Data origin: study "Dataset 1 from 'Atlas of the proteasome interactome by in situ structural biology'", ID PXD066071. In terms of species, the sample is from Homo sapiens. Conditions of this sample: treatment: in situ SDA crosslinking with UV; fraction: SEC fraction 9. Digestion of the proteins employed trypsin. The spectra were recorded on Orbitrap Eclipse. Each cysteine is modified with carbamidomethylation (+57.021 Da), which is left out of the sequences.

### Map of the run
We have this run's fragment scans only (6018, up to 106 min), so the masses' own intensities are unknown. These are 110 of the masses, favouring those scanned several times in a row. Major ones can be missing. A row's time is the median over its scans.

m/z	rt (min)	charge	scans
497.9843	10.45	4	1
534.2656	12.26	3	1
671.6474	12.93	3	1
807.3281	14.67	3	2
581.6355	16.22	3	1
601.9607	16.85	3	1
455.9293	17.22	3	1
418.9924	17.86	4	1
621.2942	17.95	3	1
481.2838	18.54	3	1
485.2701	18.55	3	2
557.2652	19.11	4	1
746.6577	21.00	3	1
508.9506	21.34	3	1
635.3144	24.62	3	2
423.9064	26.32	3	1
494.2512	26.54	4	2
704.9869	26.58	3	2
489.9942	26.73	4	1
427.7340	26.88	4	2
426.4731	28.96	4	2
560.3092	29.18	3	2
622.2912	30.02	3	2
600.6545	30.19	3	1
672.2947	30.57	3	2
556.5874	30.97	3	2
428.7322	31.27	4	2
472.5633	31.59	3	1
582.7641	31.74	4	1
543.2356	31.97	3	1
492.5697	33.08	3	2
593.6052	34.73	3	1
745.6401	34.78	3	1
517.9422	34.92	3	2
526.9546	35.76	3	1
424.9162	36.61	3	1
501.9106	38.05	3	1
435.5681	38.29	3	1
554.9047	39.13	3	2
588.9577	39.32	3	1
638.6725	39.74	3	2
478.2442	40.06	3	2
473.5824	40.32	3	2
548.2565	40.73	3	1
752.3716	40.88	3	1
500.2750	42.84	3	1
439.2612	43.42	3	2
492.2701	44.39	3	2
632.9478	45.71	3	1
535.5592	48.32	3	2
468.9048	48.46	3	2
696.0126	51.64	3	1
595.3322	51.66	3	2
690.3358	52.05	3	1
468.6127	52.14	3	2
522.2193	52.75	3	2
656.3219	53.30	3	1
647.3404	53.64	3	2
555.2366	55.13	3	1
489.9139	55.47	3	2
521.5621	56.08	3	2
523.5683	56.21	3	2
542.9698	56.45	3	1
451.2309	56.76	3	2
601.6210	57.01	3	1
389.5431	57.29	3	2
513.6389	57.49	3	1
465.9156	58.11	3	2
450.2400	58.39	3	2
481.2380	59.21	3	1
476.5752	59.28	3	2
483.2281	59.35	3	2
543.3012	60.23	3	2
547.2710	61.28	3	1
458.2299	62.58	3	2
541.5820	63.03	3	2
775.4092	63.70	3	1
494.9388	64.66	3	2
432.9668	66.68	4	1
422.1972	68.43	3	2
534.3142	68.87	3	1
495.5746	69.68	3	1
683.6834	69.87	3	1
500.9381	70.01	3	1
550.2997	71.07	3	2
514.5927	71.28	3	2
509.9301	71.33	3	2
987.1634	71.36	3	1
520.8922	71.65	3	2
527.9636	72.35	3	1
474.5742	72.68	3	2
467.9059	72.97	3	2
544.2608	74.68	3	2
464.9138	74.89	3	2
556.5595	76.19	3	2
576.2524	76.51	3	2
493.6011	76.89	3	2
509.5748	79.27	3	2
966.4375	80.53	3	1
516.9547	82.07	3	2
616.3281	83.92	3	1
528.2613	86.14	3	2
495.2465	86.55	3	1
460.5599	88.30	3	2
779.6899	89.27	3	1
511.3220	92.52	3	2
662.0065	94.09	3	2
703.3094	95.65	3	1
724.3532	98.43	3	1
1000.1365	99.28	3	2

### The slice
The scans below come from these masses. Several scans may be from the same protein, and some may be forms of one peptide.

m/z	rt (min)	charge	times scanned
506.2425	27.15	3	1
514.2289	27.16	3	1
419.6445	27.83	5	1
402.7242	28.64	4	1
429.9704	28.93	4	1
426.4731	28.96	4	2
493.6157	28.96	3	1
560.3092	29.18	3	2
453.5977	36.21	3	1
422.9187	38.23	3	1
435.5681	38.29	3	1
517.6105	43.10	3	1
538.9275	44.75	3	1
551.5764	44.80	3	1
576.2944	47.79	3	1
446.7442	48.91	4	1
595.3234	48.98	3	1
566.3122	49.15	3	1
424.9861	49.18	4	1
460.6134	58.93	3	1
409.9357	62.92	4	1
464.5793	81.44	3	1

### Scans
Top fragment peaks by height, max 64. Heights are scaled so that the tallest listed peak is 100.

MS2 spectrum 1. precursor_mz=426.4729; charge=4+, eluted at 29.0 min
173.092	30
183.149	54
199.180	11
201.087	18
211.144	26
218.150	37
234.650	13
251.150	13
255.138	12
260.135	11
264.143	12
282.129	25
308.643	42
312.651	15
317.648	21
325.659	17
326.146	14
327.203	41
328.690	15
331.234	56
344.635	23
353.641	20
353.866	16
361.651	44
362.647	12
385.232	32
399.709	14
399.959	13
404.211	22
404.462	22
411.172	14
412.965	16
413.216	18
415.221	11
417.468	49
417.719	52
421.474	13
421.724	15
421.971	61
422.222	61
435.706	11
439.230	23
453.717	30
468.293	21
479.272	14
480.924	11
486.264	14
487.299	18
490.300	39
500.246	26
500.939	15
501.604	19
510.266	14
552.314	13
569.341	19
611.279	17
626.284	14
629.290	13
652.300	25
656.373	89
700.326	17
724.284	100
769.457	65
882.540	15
Plausible peptides: {"AELRDDPIISTHLAK, carrying an aluminium ion in place of three protons (+23.958 Da) at an undetermined site": 0.90}
From: 26S proteasome non-ATPase regulatory subunit 11 (PSMD11, O00231)
Annotation: 173.092 -> a2 | 183.149 -> int PI-CO | 201.087 -> b2 | 211.144 -> int PI | 218.150 -> y2 | 234.650 -> y4^2+ | 251.150 -> int HL | 326.146 -> int STH | 327.203 -> y9^3+ | 328.690 -> y6^2+ | 331.234 -> y3 | 353.641 -> b6-H2O^2+ | 362.647 -> b6^2+ | 385.232 -> y7^2+ | 411.172 -> b7^2+ | 421.971 -> prec-H2O^4+ | 422.222 -> prec-H2O^4+ isotope | 439.230 -> int ISTH | 468.293 -> y4 | 490.300 -> y9^2+ | 501.604 -> y13^3+ | 552.314 -> y5-NH3 | 569.341 -> y5 | 656.373 -> y6 | 724.284 -> b6 | 769.457 -> y7 | 882.540 -> y8

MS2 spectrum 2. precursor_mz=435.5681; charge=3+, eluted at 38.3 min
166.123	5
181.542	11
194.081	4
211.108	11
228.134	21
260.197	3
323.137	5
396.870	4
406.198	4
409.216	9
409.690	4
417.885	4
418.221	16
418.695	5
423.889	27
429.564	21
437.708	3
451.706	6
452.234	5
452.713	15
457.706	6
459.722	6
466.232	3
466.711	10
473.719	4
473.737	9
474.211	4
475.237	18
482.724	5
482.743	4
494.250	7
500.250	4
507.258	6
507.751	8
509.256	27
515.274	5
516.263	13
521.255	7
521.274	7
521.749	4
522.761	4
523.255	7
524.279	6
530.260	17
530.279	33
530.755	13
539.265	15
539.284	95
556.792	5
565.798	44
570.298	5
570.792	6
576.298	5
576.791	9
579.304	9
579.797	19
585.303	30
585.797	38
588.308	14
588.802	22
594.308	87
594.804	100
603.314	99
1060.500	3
Plausible peptides: {"VQIEHISSLIK plus a calcium ion in place of two protons (+37.947 Da), site not determined": 0.90}
From: 26S proteasome non-ATPase regulatory subunit 11 (PSMD11, O00231)
Annotation: 211.108 -> b2-NH3 | 228.134 -> b2 | 260.197 -> y2 | 323.137 -> b5^2+ | 429.564 -> prec-H2O^3+ | 457.706 -> b8-H2O^2+ | 466.711 -> b8^2+ | 473.737 -> y8-H2O^2+ | 482.743 -> y8^2+ | 523.255 -> b9^2+ | 530.279 -> y9-H2O^2+ | 539.284 -> y9^2+ | 570.792 -> b10-H2O^2+ | 579.797 -> b10^2+ | 594.308 -> y10-H2O^2+ | 594.804 -> y10-NH3^2+ | 603.314 -> y10^2+

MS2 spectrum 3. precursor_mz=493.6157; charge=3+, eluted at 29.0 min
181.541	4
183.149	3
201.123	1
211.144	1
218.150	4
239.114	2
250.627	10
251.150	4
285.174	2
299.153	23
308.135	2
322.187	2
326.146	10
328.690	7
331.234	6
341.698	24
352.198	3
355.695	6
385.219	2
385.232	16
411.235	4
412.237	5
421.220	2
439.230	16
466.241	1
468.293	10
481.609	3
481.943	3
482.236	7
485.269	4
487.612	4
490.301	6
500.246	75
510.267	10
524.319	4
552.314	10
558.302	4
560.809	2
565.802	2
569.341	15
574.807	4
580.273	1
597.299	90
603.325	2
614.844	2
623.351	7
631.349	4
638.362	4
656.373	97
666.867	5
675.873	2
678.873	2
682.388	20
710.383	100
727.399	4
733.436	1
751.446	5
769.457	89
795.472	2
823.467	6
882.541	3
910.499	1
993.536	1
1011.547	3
Relative to scan 1, this peptide measures about 224.04 Da lighter. Shared peaks include that scan's y4, y5, y6, y6^2+, y7, y7^2+, y8 and y9^2+. Moved by the same mass, divided by the ion's charge: that scan's b6 to 500.246 (b4 here), b6^2+ to 250.627 (b4^2+ here), b7^2+ to 299.153 (b5^2+ here).
Plausible peptides: {"LRDDPIISTHLAK": 0.99}
From: 26S proteasome non-ATPase regulatory subunit 11 (PSMD11, O00231)
Annotation: 183.149 -> int PI-CO | 201.123 -> y2-NH3 | 211.144 -> int PI | 218.150 -> y2 | 239.114 -> int TH | 250.627 -> b4^2+ | 251.150 -> int HL | 285.174 -> y5^2+ | 299.153 -> b5^2+ | 308.135 -> int STH-H2O | 322.187 -> int HLA | 326.146 -> int STH | 328.690 -> y6^2+ | 331.234 -> y3 | 352.198 -> int THL | 355.695 -> b6^2+ | 385.219 -> b3 | 385.232 -> y7^2+ | 412.237 -> b7^2+ | 439.230 -> int ISTH | 468.293 -> y4 | 482.236 -> b4-H2O | 487.612 -> prec-H2O^3+ | 490.301 -> y9^2+ | 500.246 -> b4 | 552.314 -> y5-NH3 | 565.802 -> b10-H2O^2+ | 569.341 -> y5 | 574.807 -> b10^2+ | 580.273 -> b5-NH3 | 597.299 -> b5 | 631.349 -> b11^2+ | 638.362 -> y6-H2O | 656.373 -> y6 | 666.867 -> b12^2+ | 682.388 -> a6 | 710.383 -> b6 | 751.446 -> y7-H2O | 769.457 -> y7 | 795.472 -> a7 | 823.467 -> b7 | 882.541 -> y8 | 910.499 -> b8 | 993.536 -> b9-H2O | 1011.547 -> b9

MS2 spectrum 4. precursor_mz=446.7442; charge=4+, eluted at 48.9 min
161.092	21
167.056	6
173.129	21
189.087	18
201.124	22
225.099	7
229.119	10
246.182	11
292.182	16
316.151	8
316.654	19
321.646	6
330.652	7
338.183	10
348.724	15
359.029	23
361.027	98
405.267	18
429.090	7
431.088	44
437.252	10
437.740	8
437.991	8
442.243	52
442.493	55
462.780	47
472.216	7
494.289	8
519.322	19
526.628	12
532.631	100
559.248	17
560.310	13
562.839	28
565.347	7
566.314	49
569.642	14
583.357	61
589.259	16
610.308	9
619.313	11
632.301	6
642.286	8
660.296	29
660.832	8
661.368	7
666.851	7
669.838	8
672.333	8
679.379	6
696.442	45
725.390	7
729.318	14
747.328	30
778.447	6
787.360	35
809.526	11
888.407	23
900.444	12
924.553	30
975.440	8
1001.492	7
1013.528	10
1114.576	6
Plausible peptides: {"STDREASIDILHSIVK": 0.99}
From: 26S proteasome non-ATPase regulatory subunit 11 (PSMD11, O00231)
Annotation: 161.092 -> a2 | 173.129 -> int SI-CO | 189.087 -> b2 | 201.124 -> int SI | 225.099 -> int HS | 229.119 -> int ID | 246.182 -> y2 | 292.182 -> y5^2+ | 316.151 -> int SID | 321.646 -> b6-H2O^2+ | 330.652 -> b6^2+ | 338.183 -> int LHS | 348.724 -> y6^2+ | 405.267 -> y7^2+ | 437.252 -> int HSIV | 442.243 -> prec-H2O^4+ | 442.493 -> prec-NH3^4+ | 462.780 -> y8^2+ | 472.216 -> int DREA | 494.289 -> y13^3+ | 519.322 -> y9^2+ | 532.631 -> y14^3+ | 562.839 -> y10^2+ | 565.347 -> y5-H2O | 566.314 -> y15^3+ | 583.357 -> y5 | 589.259 -> b5 | 632.301 -> a6 | 642.286 -> b6-H2O | 660.296 -> b6 | 660.832 -> b12-H2O^2+ | 669.838 -> b12^2+ | 696.442 -> y6 | 729.318 -> b7-H2O | 747.328 -> b7 | 809.526 -> y7 | 924.553 -> y8 | 975.440 -> b9

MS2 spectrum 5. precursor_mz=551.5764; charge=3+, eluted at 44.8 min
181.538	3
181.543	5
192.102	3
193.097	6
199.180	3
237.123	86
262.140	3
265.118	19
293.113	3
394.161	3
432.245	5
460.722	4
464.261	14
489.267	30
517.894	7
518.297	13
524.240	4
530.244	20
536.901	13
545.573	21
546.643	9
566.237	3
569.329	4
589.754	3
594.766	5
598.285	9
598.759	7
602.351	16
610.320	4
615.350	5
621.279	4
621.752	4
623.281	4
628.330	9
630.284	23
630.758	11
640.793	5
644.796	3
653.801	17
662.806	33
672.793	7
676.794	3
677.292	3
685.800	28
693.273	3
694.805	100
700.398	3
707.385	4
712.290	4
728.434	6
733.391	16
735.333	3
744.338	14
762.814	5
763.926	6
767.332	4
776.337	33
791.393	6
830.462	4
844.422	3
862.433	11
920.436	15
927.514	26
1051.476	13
Plausible peptides: unknown

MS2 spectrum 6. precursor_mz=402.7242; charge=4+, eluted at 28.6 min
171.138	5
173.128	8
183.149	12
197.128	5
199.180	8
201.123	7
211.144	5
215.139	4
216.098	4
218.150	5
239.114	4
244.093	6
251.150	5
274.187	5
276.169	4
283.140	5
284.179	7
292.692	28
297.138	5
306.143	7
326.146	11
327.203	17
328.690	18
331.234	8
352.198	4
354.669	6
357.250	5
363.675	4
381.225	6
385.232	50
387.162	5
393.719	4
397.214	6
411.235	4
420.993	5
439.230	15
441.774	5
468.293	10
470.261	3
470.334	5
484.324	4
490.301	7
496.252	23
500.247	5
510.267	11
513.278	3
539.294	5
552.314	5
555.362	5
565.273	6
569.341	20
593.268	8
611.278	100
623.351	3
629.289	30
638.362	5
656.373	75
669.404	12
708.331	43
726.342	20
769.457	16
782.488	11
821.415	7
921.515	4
Relative to scan 3, the neutral mass is about 129.04 Da heavier. Recurring here: scan 3's y3, y4, y5, y6, y6^2+, y7, y7^2+ and y9^2+. Moved by the same mass, divided by the ion's charge: that scan's b4 to 629.289 (b5 here), b5 to 726.342 (b6 here), b5^2+ to 363.675 (b6^2+ here).
Plausible peptides: {"ELRDDPIISTHLAK": 0.99}
From: 26S proteasome non-ATPase regulatory subunit 11 (PSMD11, O00231)
Annotation: 183.149 -> int PI-CO | 201.123 -> y2-NH3 | 211.144 -> int PI | 215.139 -> a2 | 218.150 -> y2 | 239.114 -> int TH | 251.150 -> int HL | 276.169 -> y5-H2O^2+ | 306.143 -> b5-H2O^2+ | 326.146 -> int STH | 327.203 -> y9^3+ | 328.690 -> y6^2+ | 331.234 -> y3 | 352.198 -> int THL | 354.669 -> b6-H2O^2+ | 363.675 -> b6^2+ | 381.225 -> b3-H2O | 385.232 -> y7^2+ | 387.162 -> int RDD | 439.230 -> int ISTH | 441.774 -> y8^2+ | 468.293 -> y4 | 490.301 -> y9^2+ | 496.252 -> b4-H2O | 500.247 -> int LRDD | 552.314 -> y5-NH3 | 569.341 -> y5 | 611.278 -> b5-H2O | 629.289 -> b5 | 638.362 -> y6-H2O | 656.373 -> y6 | 708.331 -> b6-H2O | 726.342 -> b6 | 769.457 -> y7 | 821.415 -> b7-H2O

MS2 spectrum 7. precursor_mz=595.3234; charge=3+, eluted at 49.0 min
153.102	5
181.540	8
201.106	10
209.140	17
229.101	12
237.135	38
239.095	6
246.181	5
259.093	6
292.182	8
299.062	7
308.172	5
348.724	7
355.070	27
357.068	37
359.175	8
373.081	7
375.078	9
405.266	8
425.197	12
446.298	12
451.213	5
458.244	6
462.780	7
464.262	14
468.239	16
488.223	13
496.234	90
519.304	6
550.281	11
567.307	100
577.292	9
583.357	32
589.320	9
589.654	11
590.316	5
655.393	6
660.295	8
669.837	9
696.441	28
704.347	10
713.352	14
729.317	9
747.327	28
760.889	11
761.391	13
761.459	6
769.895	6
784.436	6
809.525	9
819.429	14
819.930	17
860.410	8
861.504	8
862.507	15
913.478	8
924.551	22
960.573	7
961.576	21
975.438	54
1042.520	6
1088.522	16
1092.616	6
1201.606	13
Same neutral mass as scan 4, at another charge and at about the same time. Shared peaks include that scan's y5, y5^2+, y6, y6^2+, y7, y7^2+, y8 and y8^2+.
Plausible peptides: {"STDREASIDILHSIVK": 0.99}
From: 26S proteasome non-ATPase regulatory subunit 11 (PSMD11, O00231)
Annotation: 246.181 -> y2 | 292.182 -> y5^2+ | 348.724 -> y6^2+ | 405.266 -> y7^2+ | 446.298 -> y4 | 462.780 -> y8^2+ | 488.223 -> b9^2+ | 583.357 -> y5 | 589.320 -> prec-H2O^3+ | 589.654 -> prec-H2O^3+ isotope | 660.295 -> b6 | 669.837 -> b12^2+ | 696.441 -> y6 | 704.347 -> b13-H2O^2+ | 713.352 -> b13^2+ | 729.317 -> b7-H2O | 747.327 -> b7 | 760.889 -> b14-H2O^2+ | 761.391 -> b14-H2O^2+ isotope | 769.895 -> b14^2+ | 809.525 -> y7 | 819.429 -> b15^2+ | 819.930 -> b15^2+ isotope | 860.410 -> b8 | 924.551 -> y8 | 975.438 -> b9 | 1088.522 -> b10 | 1201.606 -> b11

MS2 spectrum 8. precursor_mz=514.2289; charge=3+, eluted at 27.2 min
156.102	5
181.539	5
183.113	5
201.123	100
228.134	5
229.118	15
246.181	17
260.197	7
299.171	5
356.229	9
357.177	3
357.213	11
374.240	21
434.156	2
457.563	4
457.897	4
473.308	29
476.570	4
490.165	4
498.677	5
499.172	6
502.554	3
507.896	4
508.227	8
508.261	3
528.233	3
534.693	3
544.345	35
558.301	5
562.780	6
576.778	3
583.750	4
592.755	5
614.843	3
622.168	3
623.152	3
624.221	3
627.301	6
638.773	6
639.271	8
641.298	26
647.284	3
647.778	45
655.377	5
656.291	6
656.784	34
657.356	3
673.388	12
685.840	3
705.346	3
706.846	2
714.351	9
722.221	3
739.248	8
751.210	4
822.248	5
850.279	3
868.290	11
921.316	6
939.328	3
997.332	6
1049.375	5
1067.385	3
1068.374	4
Plausible peptides: {"DIQENDEEAVQVK + an aluminium ion in place of three protons (+23.958 Da) (site open)": 0.90}
From: 26S proteasome non-ATPase regulatory subunit 11 (PSMD11, O00231)
Annotation: 201.123 -> a2 | 228.134 -> int VQ | 229.118 -> b2 | 246.181 -> y2 | 299.171 -> int AVQ | 356.229 -> y3-H2O | 357.177 -> b3 | 357.213 -> y3-NH3 | 374.240 -> y3 | 473.308 -> y4 | 508.227 -> prec-H2O^3+ | 544.345 -> y5 | 583.750 -> y10-H2O^2+ | 592.755 -> y10^2+ | 624.221 -> b5 | 647.778 -> y11-H2O^2+ | 655.377 -> y6-H2O | 656.784 -> y11^2+ | 673.388 -> y6 | 722.221 -> b6-NH3 | 739.248 -> b6 | 850.279 -> b7-H2O | 868.290 -> b7 | 997.332 -> b8 | 1068.374 -> b9

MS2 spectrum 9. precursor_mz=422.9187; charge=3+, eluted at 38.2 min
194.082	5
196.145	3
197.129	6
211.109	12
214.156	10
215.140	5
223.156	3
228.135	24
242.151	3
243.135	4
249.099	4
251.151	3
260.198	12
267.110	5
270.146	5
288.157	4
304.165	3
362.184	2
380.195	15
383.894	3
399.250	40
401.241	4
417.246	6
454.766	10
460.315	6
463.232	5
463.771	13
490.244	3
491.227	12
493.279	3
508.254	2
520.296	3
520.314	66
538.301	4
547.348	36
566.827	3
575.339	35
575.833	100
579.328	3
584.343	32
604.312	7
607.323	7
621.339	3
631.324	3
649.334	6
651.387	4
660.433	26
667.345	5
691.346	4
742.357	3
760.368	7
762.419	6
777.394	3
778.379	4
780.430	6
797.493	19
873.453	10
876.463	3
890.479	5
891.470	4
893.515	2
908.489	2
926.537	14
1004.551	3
Against scan 2, the neutral mass is about 37.95 Da lighter. The peaks in common include scan 2's b2 and y2. Shifted by that mass, divided by the ion's charge: scan 2's b5^2+ to 304.165, y8^2+ to 463.771, y9^2+ to 520.314, y10^2+ to 584.343.
Plausible peptides: {"VQIEHISSLIK": 0.99}
From: 26S proteasome non-ATPase regulatory subunit 11 (PSMD11, O00231)
Annotation: 211.109 -> b2-NH3 | 214.156 -> int QI-CO | 215.140 -> int IE-CO | 223.156 -> int HI-CO | 228.135 -> b2 | 242.151 -> int QI | 243.135 -> int IE | 249.099 -> int EH-H2O | 251.151 -> int HI | 260.198 -> y2 | 267.110 -> int EH | 270.146 -> int ISS-H2O | 288.157 -> int ISS | 304.165 -> b5^2+ | 362.184 -> int IEH-H2O | 380.195 -> int IEH | 399.250 -> y7^2+ | 401.241 -> int ISSL | 417.246 -> prec-NH3^3+ | 454.766 -> y8-H2O^2+ | 460.315 -> y4 | 463.771 -> y8^2+ | 493.279 -> int IEHI | 508.254 -> int QIEH | 520.314 -> y9^2+ | 547.348 -> y5 | 575.339 -> y10-H2O^2+ | 575.833 -> y10-NH3^2+ | 579.328 -> a5 | 584.343 -> y10^2+ | 607.323 -> b5 | 660.433 -> y6 | 797.493 -> y7 | 876.463 -> b8-H2O | 926.537 -> y8

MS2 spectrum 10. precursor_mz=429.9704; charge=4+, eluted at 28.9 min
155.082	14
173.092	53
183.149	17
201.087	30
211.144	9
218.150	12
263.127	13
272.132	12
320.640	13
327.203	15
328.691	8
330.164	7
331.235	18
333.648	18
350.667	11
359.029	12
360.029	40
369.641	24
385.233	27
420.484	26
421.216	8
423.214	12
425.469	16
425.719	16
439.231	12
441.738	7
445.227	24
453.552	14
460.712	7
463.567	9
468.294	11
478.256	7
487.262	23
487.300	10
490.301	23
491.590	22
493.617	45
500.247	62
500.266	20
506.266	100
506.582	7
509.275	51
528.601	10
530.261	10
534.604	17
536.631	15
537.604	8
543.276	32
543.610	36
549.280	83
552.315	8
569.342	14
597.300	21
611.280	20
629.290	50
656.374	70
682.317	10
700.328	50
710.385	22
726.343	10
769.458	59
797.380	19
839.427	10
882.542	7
Relative to scan 1, this peptide measures about 13.99 Da heavier. The peaks in common include scan 1's y5, y6, y6^2+, y7, y7^2+, y8, y9^2+ and y9^3+. Moved by the same mass, divided by the ion's charge: that scan's b6^2+ to 369.641, y13^3+ to 506.266.
Plausible peptides: {"AELRDDPIISTHLAK and a calcium ion in place of two protons (+37.947 Da), position not fixed by the fragments": 0.90}
From: 26S proteasome non-ATPase regulatory subunit 11 (PSMD11, O00231)
Annotation: 173.092 -> a2 | 183.149 -> int PI-CO | 201.087 -> b2 | 211.144 -> int PI | 218.150 -> y2 | 327.203 -> y9^3+ | 328.691 -> y6^2+ | 331.235 -> y3 | 369.641 -> b6^2+ | 385.233 -> y7^2+ | 425.469 -> prec-H2O^4+ | 425.719 -> prec-NH3^4+ | 439.231 -> int ISTH | 468.294 -> y4 | 490.301 -> y9^2+ | 506.266 -> y13^3+ | 549.280 -> y14^3+ | 552.315 -> y5-NH3 | 569.342 -> y5 | 656.374 -> y6 | 769.458 -> y7 | 882.542 -> y8

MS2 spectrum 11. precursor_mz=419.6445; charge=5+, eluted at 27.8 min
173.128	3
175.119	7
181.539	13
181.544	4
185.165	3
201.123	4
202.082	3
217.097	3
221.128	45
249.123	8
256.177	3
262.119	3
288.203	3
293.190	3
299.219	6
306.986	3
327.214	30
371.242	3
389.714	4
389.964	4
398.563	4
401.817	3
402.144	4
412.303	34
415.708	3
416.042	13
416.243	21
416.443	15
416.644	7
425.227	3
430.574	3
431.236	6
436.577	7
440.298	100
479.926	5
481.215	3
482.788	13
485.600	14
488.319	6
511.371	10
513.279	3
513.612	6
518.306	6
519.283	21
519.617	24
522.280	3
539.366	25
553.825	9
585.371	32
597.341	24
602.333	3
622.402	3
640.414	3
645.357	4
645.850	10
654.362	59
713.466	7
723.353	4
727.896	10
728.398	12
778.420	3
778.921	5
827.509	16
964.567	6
Plausible peptides: {"RVALVTFNSAAHNKPSLIR": 0.99}
From: Cullin-associated NEDD8-dissociated protein 1 (CAND1, Q86VP6)
Annotation: 173.128 -> int VT-CO | 175.119 -> y1 | 201.123 -> int VT | 202.082 -> int NS | 221.128 -> int TF-CO | 249.123 -> int TF | 256.177 -> b2 | 262.119 -> int FN | 288.203 -> y2 | 293.190 -> y5^2+ | 299.219 -> a3 | 327.214 -> b3 | 398.563 -> y11^3+ | 412.303 -> a4 | 416.042 -> prec-H2O^5+ | 416.243 -> prec-NH3^5+ | 416.443 -> prec-NH3^5+ isotope | 416.644 -> prec-NH3^5+ 2nd isotope | 436.577 -> y12^3+ | 440.298 -> b4 | 482.788 -> y8^2+ | 485.600 -> y13^3+ | 488.319 -> y4 | 511.371 -> a5 | 518.306 -> y9^2+ | 519.283 -> y14^3+ | 519.617 -> y14^3+ isotope | 539.366 -> b5 | 553.825 -> y10^2+ | 585.371 -> y5 | 597.341 -> y11^2+ | 622.402 -> b6-H2O | 640.414 -> b6 | 645.357 -> y12-H2O^2+ | 645.850 -> y12-NH3^2+ | 654.362 -> y12^2+ | 713.466 -> y6 | 727.896 -> y13^2+ | 728.398 -> y13^2+ isotope | 778.420 -> y14^2+ | 778.921 -> y14^2+ isotope | 827.509 -> y7 | 964.567 -> y8

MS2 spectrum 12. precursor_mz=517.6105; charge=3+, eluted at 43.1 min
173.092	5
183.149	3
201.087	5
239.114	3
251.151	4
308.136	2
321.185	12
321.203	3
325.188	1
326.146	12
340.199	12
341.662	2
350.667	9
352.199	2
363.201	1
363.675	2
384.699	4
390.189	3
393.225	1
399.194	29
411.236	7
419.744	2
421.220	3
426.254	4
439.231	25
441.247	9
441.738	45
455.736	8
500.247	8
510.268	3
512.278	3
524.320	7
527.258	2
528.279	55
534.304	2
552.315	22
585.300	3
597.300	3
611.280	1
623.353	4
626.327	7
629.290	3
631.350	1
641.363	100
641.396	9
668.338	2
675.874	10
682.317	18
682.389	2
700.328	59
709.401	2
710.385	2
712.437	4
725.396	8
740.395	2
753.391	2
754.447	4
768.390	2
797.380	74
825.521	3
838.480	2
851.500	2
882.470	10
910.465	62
Plausible peptides: {"AELRDDPIISTHLA": 0.99}
From: 26S proteasome non-ATPase regulatory subunit 11 (PSMD11, O00231)
Annotation: 173.092 -> a2 | 201.087 -> b2 | 239.114 -> int TH | 251.151 -> int HL | 308.136 -> int STH-H2O | 321.185 -> y6^2+ | 326.146 -> int STH | 340.199 -> y3 | 341.662 -> b6-H2O^2+ | 350.667 -> b6^2+ | 352.199 -> int THL | 390.189 -> b7-H2O^2+ | 399.194 -> b7^2+ | 426.254 -> y8^2+ | 439.231 -> int ISTH | 441.247 -> y4 | 455.736 -> b8^2+ | 500.247 -> int LRDD | 510.268 -> y5-H2O | 512.278 -> b9^2+ | 528.279 -> y5 | 585.300 -> b5 | 623.353 -> y6-H2O | 641.363 -> y6 | 675.874 -> y12^2+ | 682.317 -> b6-H2O | 700.328 -> b6 | 740.395 -> y13^2+ | 754.447 -> y7 | 797.380 -> b7 | 851.500 -> y8 | 882.470 -> a8 | 910.465 -> b8

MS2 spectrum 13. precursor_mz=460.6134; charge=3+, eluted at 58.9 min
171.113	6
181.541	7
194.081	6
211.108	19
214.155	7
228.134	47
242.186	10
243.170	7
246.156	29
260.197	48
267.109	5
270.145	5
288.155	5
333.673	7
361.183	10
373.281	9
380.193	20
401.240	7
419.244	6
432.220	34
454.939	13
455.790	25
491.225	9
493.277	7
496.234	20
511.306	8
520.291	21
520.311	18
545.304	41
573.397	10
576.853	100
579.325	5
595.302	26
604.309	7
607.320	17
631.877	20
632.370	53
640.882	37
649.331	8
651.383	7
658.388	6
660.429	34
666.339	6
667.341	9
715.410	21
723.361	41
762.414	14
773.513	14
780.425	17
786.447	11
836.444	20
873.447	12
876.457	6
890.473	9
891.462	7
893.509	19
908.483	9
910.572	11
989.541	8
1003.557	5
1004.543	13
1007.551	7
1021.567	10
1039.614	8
Against scan 9, this peptide measures about 113.08 Da heavier. The peaks in common include that scan's b2 and b5. Shifted by that mass: that scan's y2 to 373.281 (y3 here), y4 to 573.397 (y5 here), y5 to 660.429 (y6 here), y6 to 773.513 (y7 here), y7 to 910.572 (y8 here).
Plausible peptides: {"VQIEHISSLIKL": 0.99}
From: 26S proteasome non-ATPase regulatory subunit 11 (PSMD11, O00231)
Annotation: 211.108 -> b2-NH3 | 228.134 -> b2 | 242.186 -> y2-H2O | 243.170 -> y2-NH3 | 260.197 -> y2 | 267.109 -> int EH | 270.145 -> int ISS-H2O | 288.155 -> int ISS | 373.281 -> y3 | 380.193 -> int IEH | 401.240 -> int ISSL | 454.939 -> prec-NH3^3+ | 455.790 -> y8^2+ | 493.277 -> int IEHI | 511.306 -> y9-H2O^2+ | 520.311 -> y9^2+ | 573.397 -> y5 | 576.853 -> y10^2+ | 579.325 -> a5 | 607.320 -> b5 | 631.877 -> y11-H2O^2+ | 632.370 -> y11-NH3^2+ | 640.882 -> y11^2+ | 660.429 -> y6 | 773.513 -> y7 | 876.457 -> b8-H2O | 910.572 -> y8 | 989.541 -> b9-H2O | 1007.551 -> b9 | 1039.614 -> y9

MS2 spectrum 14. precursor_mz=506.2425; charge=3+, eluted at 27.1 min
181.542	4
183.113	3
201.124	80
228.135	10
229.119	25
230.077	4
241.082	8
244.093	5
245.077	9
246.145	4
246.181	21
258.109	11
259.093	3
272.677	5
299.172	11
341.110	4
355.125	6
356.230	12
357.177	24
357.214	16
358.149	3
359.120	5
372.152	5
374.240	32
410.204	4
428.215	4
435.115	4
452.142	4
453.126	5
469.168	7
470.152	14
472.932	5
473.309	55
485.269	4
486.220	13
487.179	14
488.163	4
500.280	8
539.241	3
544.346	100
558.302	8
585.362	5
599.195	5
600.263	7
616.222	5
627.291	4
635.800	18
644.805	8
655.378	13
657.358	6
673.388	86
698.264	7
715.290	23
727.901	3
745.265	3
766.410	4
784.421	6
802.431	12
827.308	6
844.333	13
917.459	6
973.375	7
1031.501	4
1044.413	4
Relative to scan 8, this peptide measures about 23.96 Da lighter. Shared peaks include that scan's b2, b3, y2, y3, y4, y5 and y6. Shifted by that mass: that scan's b5 to 600.263, b6 to 715.290, b7 to 844.333, b8 to 973.375, b9 to 1044.413.
Plausible peptides: {"DIQENDEEAVQVK": 0.99}
From: 26S proteasome non-ATPase regulatory subunit 11 (PSMD11, O00231)
Annotation: 201.124 -> a2 | 228.135 -> int VQ | 229.119 -> b2 | 230.077 -> int ND | 241.082 -> int EE-H2O | 244.093 -> int EN | 245.077 -> int DE | 246.181 -> y2 | 258.109 -> int QE | 259.093 -> int EE | 272.677 -> y5^2+ | 299.172 -> int AVQ | 341.110 -> int END-H2O | 356.230 -> y3-H2O | 357.177 -> b3 | 357.214 -> y3-NH3 | 359.120 -> int END | 372.152 -> int QEN | 374.240 -> y3 | 428.215 -> int EAVQ | 473.309 -> y4 | 486.220 -> b4 | 487.179 -> int QEND | 488.163 -> int ENDE | 544.346 -> y5 | 600.263 -> b5 | 635.800 -> y11-H2O^2+ | 644.805 -> y11^2+ | 655.378 -> y6-H2O | 673.388 -> y6 | 698.264 -> b6-NH3 | 715.290 -> b6 | 784.421 -> y7-H2O | 802.431 -> y7 | 827.308 -> b7-NH3 | 844.333 -> b7 | 917.459 -> y8 | 973.375 -> b8 | 1031.501 -> y9 | 1044.413 -> b9

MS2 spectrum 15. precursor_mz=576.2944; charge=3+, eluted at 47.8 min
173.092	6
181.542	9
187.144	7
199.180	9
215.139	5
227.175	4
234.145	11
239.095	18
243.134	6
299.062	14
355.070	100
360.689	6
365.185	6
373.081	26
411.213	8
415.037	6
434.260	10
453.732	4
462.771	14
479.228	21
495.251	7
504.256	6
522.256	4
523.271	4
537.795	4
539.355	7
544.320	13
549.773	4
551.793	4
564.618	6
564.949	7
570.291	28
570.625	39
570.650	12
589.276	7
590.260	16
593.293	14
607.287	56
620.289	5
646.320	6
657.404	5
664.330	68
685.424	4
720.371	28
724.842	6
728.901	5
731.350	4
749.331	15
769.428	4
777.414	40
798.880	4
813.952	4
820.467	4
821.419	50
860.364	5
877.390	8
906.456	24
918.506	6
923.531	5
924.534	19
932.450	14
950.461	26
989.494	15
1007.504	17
Plausible peptides: {"KTYEAALETIQNMSK": 0.99}
From: 26S proteasome non-ATPase regulatory subunit 11 (PSMD11, O00231)
Annotation: 187.144 -> int TI-CO | 215.139 -> int TI | 234.145 -> y2 | 243.134 -> int LE | 360.689 -> y6^2+ | 365.185 -> y3 | 411.213 -> y7^2+ | 453.732 -> b8^2+ | 479.228 -> y4 | 495.251 -> b9-H2O^2+ | 504.256 -> b9^2+ | 522.256 -> b4 | 523.271 -> y9-H2O^2+ | 551.793 -> b10-H2O^2+ | 570.291 -> prec-H2O^3+ | 570.625 -> prec-NH3^3+ | 589.276 -> y5-H2O | 590.260 -> y5-NH3 | 593.293 -> b5 | 607.287 -> y5 | 646.320 -> b6-H2O | 664.330 -> b6 | 720.371 -> y6 | 777.414 -> b7 | 821.419 -> y7 | 906.456 -> b8 | 932.450 -> y8-H2O | 950.461 -> y8 | 989.494 -> b9-H2O | 1007.504 -> b9

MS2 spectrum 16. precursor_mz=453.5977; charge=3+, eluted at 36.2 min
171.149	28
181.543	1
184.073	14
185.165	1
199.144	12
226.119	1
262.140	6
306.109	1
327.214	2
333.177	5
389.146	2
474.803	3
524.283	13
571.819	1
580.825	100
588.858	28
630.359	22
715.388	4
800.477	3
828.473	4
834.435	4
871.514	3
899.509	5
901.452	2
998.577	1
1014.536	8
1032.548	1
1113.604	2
Plausible peptides: {"VVLGRPGFSIADK": 0.99}
From: Large ribosomal subunit protein uL5 (RPL11, P62913)
Annotation: 171.149 -> a2 | 199.144 -> b2 | 262.140 -> y2 | 327.214 -> int LGR | 333.177 -> y3 | 524.283 -> y10^2+ | 571.819 -> y11-H2O^2+ | 580.825 -> y11^2+ | 630.359 -> y12^2+ | 834.435 -> y8

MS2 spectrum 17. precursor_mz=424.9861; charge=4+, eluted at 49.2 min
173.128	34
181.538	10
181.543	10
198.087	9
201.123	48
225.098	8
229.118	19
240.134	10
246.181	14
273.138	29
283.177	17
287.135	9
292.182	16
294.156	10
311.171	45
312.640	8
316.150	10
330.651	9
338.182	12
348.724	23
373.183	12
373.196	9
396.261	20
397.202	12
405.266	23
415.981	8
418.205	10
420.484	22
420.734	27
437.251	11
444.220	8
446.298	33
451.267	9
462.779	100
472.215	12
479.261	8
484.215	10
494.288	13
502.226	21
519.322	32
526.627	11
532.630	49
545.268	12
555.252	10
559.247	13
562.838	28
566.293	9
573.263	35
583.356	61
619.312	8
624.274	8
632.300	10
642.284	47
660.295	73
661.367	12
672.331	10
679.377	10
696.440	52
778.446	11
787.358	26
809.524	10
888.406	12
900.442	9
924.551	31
Against scan 4, this peptide measures about 87.03 Da lighter. The peaks in common include scan 4's y7, y7^2+, y8, y8^2+, y9^2+, y10^2+, y13^3+ and y14^3+. Moved by the same mass, divided by the ion's charge: that scan's b5 to 502.226 (b4 here), b6 to 573.263 (b5 here), b6^2+ to 287.135 (b5^2+ here), b7 to 660.295 (b6 here), b9 to 888.406 (b8 here).
Plausible peptides: {"TDREASIDILHSIVK": 0.99}
From: 26S proteasome non-ATPase regulatory subunit 11 (PSMD11, O00231)
Annotation: 173.128 -> int SI-CO | 201.123 -> int SI | 225.098 -> int HS | 229.118 -> int ID | 246.181 -> y2 | 283.177 -> y5-H2O^2+ | 287.135 -> b5^2+ | 292.182 -> y5^2+ | 316.150 -> int SID | 330.651 -> b6^2+ | 338.182 -> int LHS | 348.724 -> y6^2+ | 373.183 -> b3 | 396.261 -> y7-H2O^2+ | 405.266 -> y7^2+ | 420.484 -> prec-H2O^4+ | 420.734 -> prec-NH3^4+ | 437.251 -> int HSIV | 444.220 -> int REAS | 446.298 -> y4 | 451.267 -> int ILHS | 462.779 -> y8^2+ | 472.215 -> int DREA | 479.261 -> int DILH | 484.215 -> b4-H2O | 494.288 -> y13^3+ | 502.226 -> b4 | 519.322 -> y9^2+ | 532.630 -> y14^3+ | 545.268 -> a5 | 555.252 -> b5-H2O | 562.838 -> y10^2+ | 573.263 -> b5 | 583.356 -> y5 | 632.300 -> a6 | 642.284 -> b6-H2O | 660.295 -> b6 | 696.440 -> y6 | 809.524 -> y7 | 888.406 -> b8 | 924.551 -> y8

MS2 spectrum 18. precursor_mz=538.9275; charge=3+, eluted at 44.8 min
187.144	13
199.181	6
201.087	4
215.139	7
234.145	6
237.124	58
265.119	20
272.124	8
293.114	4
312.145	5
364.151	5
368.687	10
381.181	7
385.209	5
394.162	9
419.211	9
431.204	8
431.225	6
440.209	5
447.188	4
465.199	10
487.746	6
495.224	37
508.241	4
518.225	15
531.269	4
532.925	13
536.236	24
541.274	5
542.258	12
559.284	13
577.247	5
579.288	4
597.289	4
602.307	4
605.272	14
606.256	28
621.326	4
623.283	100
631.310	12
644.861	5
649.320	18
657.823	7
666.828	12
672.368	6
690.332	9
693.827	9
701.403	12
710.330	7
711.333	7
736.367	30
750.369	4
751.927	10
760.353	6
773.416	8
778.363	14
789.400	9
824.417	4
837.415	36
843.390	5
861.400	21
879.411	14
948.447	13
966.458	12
Plausible peptides: {"TYEAALETIQNM(+15.99)SK": 0.99}
From: 26S proteasome non-ATPase regulatory subunit 11 (PSMD11, O00231)
Annotation: 187.144 -> int TI-CO | 201.087 -> int EA | 215.139 -> int TI | 234.145 -> y2 | 237.124 -> a2 | 265.119 -> b2 | 272.124 -> int EAA | 293.114 -> int YE | 312.145 -> y5^2+ | 364.151 -> y3-NH3 | 368.687 -> y6^2+ | 381.181 -> y3 | 385.209 -> int EAAL | 394.162 -> b3 | 419.211 -> y7^2+ | 431.225 -> y4-CH4SO | 447.188 -> b4-H2O | 465.199 -> b4 | 495.224 -> y4 | 508.241 -> a5 | 518.225 -> b5-H2O | 531.269 -> y9-H2O^2+ | 532.925 -> prec-H2O^3+ | 536.236 -> b5 | 559.284 -> y5-CH4SO | 602.307 -> y11-H2O^2+ | 605.272 -> y5-H2O | 606.256 -> y5-NH3 | 621.326 -> a6 | 623.283 -> y5 | 631.310 -> b6-H2O | 649.320 -> b6 | 666.828 -> y12-H2O^2+ | 672.368 -> y6-CH4SO | 736.367 -> y6 | 750.369 -> a7 | 760.353 -> b7-H2O | 773.416 -> y7-CH4SO | 778.363 -> b7 | 837.415 -> y7 | 861.400 -> b8-H2O | 879.411 -> b8 | 948.447 -> y8-H2O | 966.458 -> y8

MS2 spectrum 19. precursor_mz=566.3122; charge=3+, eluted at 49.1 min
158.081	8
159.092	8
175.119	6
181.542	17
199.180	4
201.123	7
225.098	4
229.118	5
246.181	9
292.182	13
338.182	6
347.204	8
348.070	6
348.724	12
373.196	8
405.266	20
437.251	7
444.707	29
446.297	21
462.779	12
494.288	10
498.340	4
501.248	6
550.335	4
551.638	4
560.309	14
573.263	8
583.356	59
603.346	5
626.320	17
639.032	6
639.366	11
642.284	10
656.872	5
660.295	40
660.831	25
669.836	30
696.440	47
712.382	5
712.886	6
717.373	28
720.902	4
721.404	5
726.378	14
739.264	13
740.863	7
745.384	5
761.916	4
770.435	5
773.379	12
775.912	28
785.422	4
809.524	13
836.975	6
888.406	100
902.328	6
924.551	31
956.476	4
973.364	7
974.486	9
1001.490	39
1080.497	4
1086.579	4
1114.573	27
The same neutral mass as scan 17, at another charge and at about the same time. Recurring here: scan 17's y5^2+, y6, y6^2+, y7, y7^2+, y8, y8^2+ and y13^3+.
Plausible peptides: {"TDREASIDILHSIVK": 0.99}
From: 26S proteasome non-ATPase regulatory subunit 11 (PSMD11, O00231)
Annotation: 201.123 -> int SI | 225.098 -> int HS | 229.118 -> int ID | 246.181 -> y2 | 292.182 -> y5^2+ | 338.182 -> int LHS | 348.724 -> y6^2+ | 405.266 -> y7^2+ | 437.251 -> int HSIV | 444.707 -> b8^2+ | 446.297 -> y4 | 462.779 -> y8^2+ | 494.288 -> y13^3+ | 501.248 -> b9^2+ | 560.309 -> prec-H2O^3+ | 573.263 -> b5 | 583.356 -> y5 | 626.320 -> b11^2+ | 642.284 -> b6-H2O | 660.295 -> b6 | 660.831 -> b12-H2O^2+ | 669.836 -> b12^2+ | 696.440 -> y6 | 717.373 -> b13-H2O^2+ | 726.378 -> b13^2+ | 745.384 -> a7 | 773.379 -> b7 | 775.912 -> b14^2+ | 809.524 -> y7 | 888.406 -> b8 | 924.551 -> y8 | 1001.490 -> b9 | 1086.579 -> a10 | 1114.573 -> b10

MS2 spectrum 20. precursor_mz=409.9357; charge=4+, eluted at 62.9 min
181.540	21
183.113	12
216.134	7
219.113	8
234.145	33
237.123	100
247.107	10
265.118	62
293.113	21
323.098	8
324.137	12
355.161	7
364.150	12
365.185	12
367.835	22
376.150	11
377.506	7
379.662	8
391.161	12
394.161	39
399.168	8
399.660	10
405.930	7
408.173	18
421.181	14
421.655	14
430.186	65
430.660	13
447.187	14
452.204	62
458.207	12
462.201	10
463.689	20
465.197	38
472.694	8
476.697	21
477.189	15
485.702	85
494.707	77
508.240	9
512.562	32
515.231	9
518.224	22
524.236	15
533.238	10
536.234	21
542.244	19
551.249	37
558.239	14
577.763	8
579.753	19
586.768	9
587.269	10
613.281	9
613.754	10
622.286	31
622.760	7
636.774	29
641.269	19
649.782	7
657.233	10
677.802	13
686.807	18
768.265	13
Plausible peptides: unidentified

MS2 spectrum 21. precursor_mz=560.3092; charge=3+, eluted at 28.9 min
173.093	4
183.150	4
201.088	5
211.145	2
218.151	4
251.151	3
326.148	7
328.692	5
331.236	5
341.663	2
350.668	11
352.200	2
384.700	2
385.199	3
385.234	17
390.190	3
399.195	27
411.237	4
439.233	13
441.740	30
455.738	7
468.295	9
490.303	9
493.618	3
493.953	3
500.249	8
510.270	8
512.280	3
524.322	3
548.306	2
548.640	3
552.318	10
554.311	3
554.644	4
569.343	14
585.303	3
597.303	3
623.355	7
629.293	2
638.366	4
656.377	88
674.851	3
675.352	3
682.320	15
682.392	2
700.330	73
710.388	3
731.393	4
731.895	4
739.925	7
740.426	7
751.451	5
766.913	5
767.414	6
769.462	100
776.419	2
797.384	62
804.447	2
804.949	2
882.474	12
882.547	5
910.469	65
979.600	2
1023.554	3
Relative to scan 1, this peptide measures about 23.96 Da lighter. Recurring here: that scan's y4, y5, y6, y6^2+, y7, y7^2+, y8 and y9^2+. Moved by the same mass, divided by the ion's charge: that scan's b6 to 700.330, b6^2+ to 350.668, b7^2+ to 399.195, y13^3+ to 493.618.
Plausible peptides: {"AELRDDPIISTHLAK": 0.99}
From: 26S proteasome non-ATPase regulatory subunit 11 (PSMD11, O00231)
Annotation: 173.093 -> a2 | 183.150 -> int PI-CO | 201.088 -> b2 | 211.145 -> int PI | 218.151 -> y2 | 251.151 -> int HL | 326.148 -> int STH | 328.692 -> y6^2+ | 331.236 -> y3 | 341.663 -> b6-H2O^2+ | 350.668 -> b6^2+ | 352.200 -> int THL | 385.234 -> y7^2+ | 390.190 -> b7-H2O^2+ | 399.195 -> b7^2+ | 439.233 -> int ISTH | 455.738 -> b8^2+ | 468.295 -> y4 | 490.303 -> y9^2+ | 493.618 -> y13^3+ | 493.953 -> y13^3+ isotope | 500.249 -> int LRDD | 512.280 -> b9^2+ | 552.318 -> y5-NH3 | 554.311 -> prec-H2O^3+ | 554.644 -> prec-H2O^3+ isotope | 569.343 -> y5 | 585.303 -> b5 | 638.366 -> y6-H2O | 656.377 -> y6 | 674.851 -> b12^2+ | 675.352 -> b12^2+ isotope | 682.320 -> b6-H2O | 700.330 -> b6 | 731.393 -> b13^2+ | 731.895 -> b13^2+ isotope | 739.925 -> y13^2+ | 740.426 -> y13^2+ isotope | 751.451 -> y7-H2O | 766.913 -> b14^2+ | 767.414 -> b14^2+ isotope | 769.462 -> y7 | 797.384 -> b7 | 804.447 -> y14^2+ | 804.949 -> y14^2+ isotope | 882.474 -> a8 | 882.547 -> y8 | 910.469 -> b8 | 979.600 -> y9 | 1023.554 -> b9

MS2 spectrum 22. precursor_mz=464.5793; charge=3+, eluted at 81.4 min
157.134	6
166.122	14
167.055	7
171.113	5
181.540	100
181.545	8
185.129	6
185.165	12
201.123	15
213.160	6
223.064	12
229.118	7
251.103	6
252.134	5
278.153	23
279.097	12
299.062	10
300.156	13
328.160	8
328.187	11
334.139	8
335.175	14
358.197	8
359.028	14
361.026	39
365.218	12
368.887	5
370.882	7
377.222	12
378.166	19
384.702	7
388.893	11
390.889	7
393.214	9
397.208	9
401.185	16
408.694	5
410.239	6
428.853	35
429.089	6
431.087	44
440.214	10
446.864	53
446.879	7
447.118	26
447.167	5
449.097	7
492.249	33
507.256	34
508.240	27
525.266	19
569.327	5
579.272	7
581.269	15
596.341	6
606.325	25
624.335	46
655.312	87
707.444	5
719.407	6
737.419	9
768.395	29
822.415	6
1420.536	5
Plausible peptides: {"QPALDVLYDVMK": 0.99}
From: Eukaryotic translation initiation factor 3 subunit A (EIF3A, Q14152)
Annotation: 278.153 -> y2 | 300.156 -> int ALD | 328.160 -> y5^2+ | 328.187 -> int LDV | 377.222 -> y3 | 378.166 -> int YDV | 384.702 -> y6^2+ | 393.214 -> b4-NH3 | 397.208 -> int PALD | 410.239 -> b4 | 492.249 -> y4 | 507.256 -> b5-H2O | 508.240 -> b5-NH3 | 525.266 -> b5 | 596.341 -> a6 | 606.325 -> b6-H2O | 624.335 -> b6 | 655.312 -> y5 | 719.407 -> b7-H2O | 737.419 -> b7 | 768.395 -> y6

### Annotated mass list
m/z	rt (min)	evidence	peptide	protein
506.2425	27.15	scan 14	DIQENDEEAVQVK	PSMD11
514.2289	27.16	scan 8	DIQENDEEAVQVK with an aluminium ion in place of three protons (+23.958 Da); the site is not settled	PSMD11
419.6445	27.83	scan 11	RVALVTFNSAAHNKPSLIR	CAND1
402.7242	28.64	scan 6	ELRDDPIISTHLAK	PSMD11
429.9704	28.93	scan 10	AELRDDPIISTHLAK and a calcium ion in place of two protons (+37.947 Da), position not fixed by the fragments	PSMD11
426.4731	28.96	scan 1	AELRDDPIISTHLAK plus an aluminium ion in place of three protons (+23.958 Da), site not determined	PSMD11
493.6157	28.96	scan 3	LRDDPIISTHLAK	PSMD11
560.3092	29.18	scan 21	AELRDDPIISTHLAK	PSMD11
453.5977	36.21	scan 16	VVLGRPGFSIADK	RPL11
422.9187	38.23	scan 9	VQIEHISSLIK	PSMD11
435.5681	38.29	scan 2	VQIEHISSLIK with a calcium ion in place of two protons (+37.947 Da); the site is not settled	PSMD11
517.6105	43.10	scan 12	AELRDDPIISTHLA	PSMD11
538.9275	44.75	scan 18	TYEAALETIQNM(+15.99)SK	PSMD11
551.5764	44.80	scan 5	no label	-
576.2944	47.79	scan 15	KTYEAALETIQNMSK	PSMD11
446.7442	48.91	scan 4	STDREASIDILHSIVK	PSMD11
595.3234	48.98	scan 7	STDREASIDILHSIVK	PSMD11
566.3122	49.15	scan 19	TDREASIDILHSIVK	PSMD11
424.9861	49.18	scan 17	TDREASIDILHSIVK	PSMD11
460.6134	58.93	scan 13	VQIEHISSLIKL	PSMD11
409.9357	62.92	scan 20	no label	-
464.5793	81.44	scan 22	QPALDVLYDVMK	EIF3A

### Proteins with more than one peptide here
- Scans 1, 2, 3, 4, 6, 7, 8, 9, 10, 12, 13, 14, 15, 17, 18, 19 and 21: 11 peptides of 26S proteasome non-ATPase regulatory subunit 11 (PSMD11, O00231). These scans cover residues 17-32, 34-46, 311-325, 345-356 and 395-409 of its 422 residues.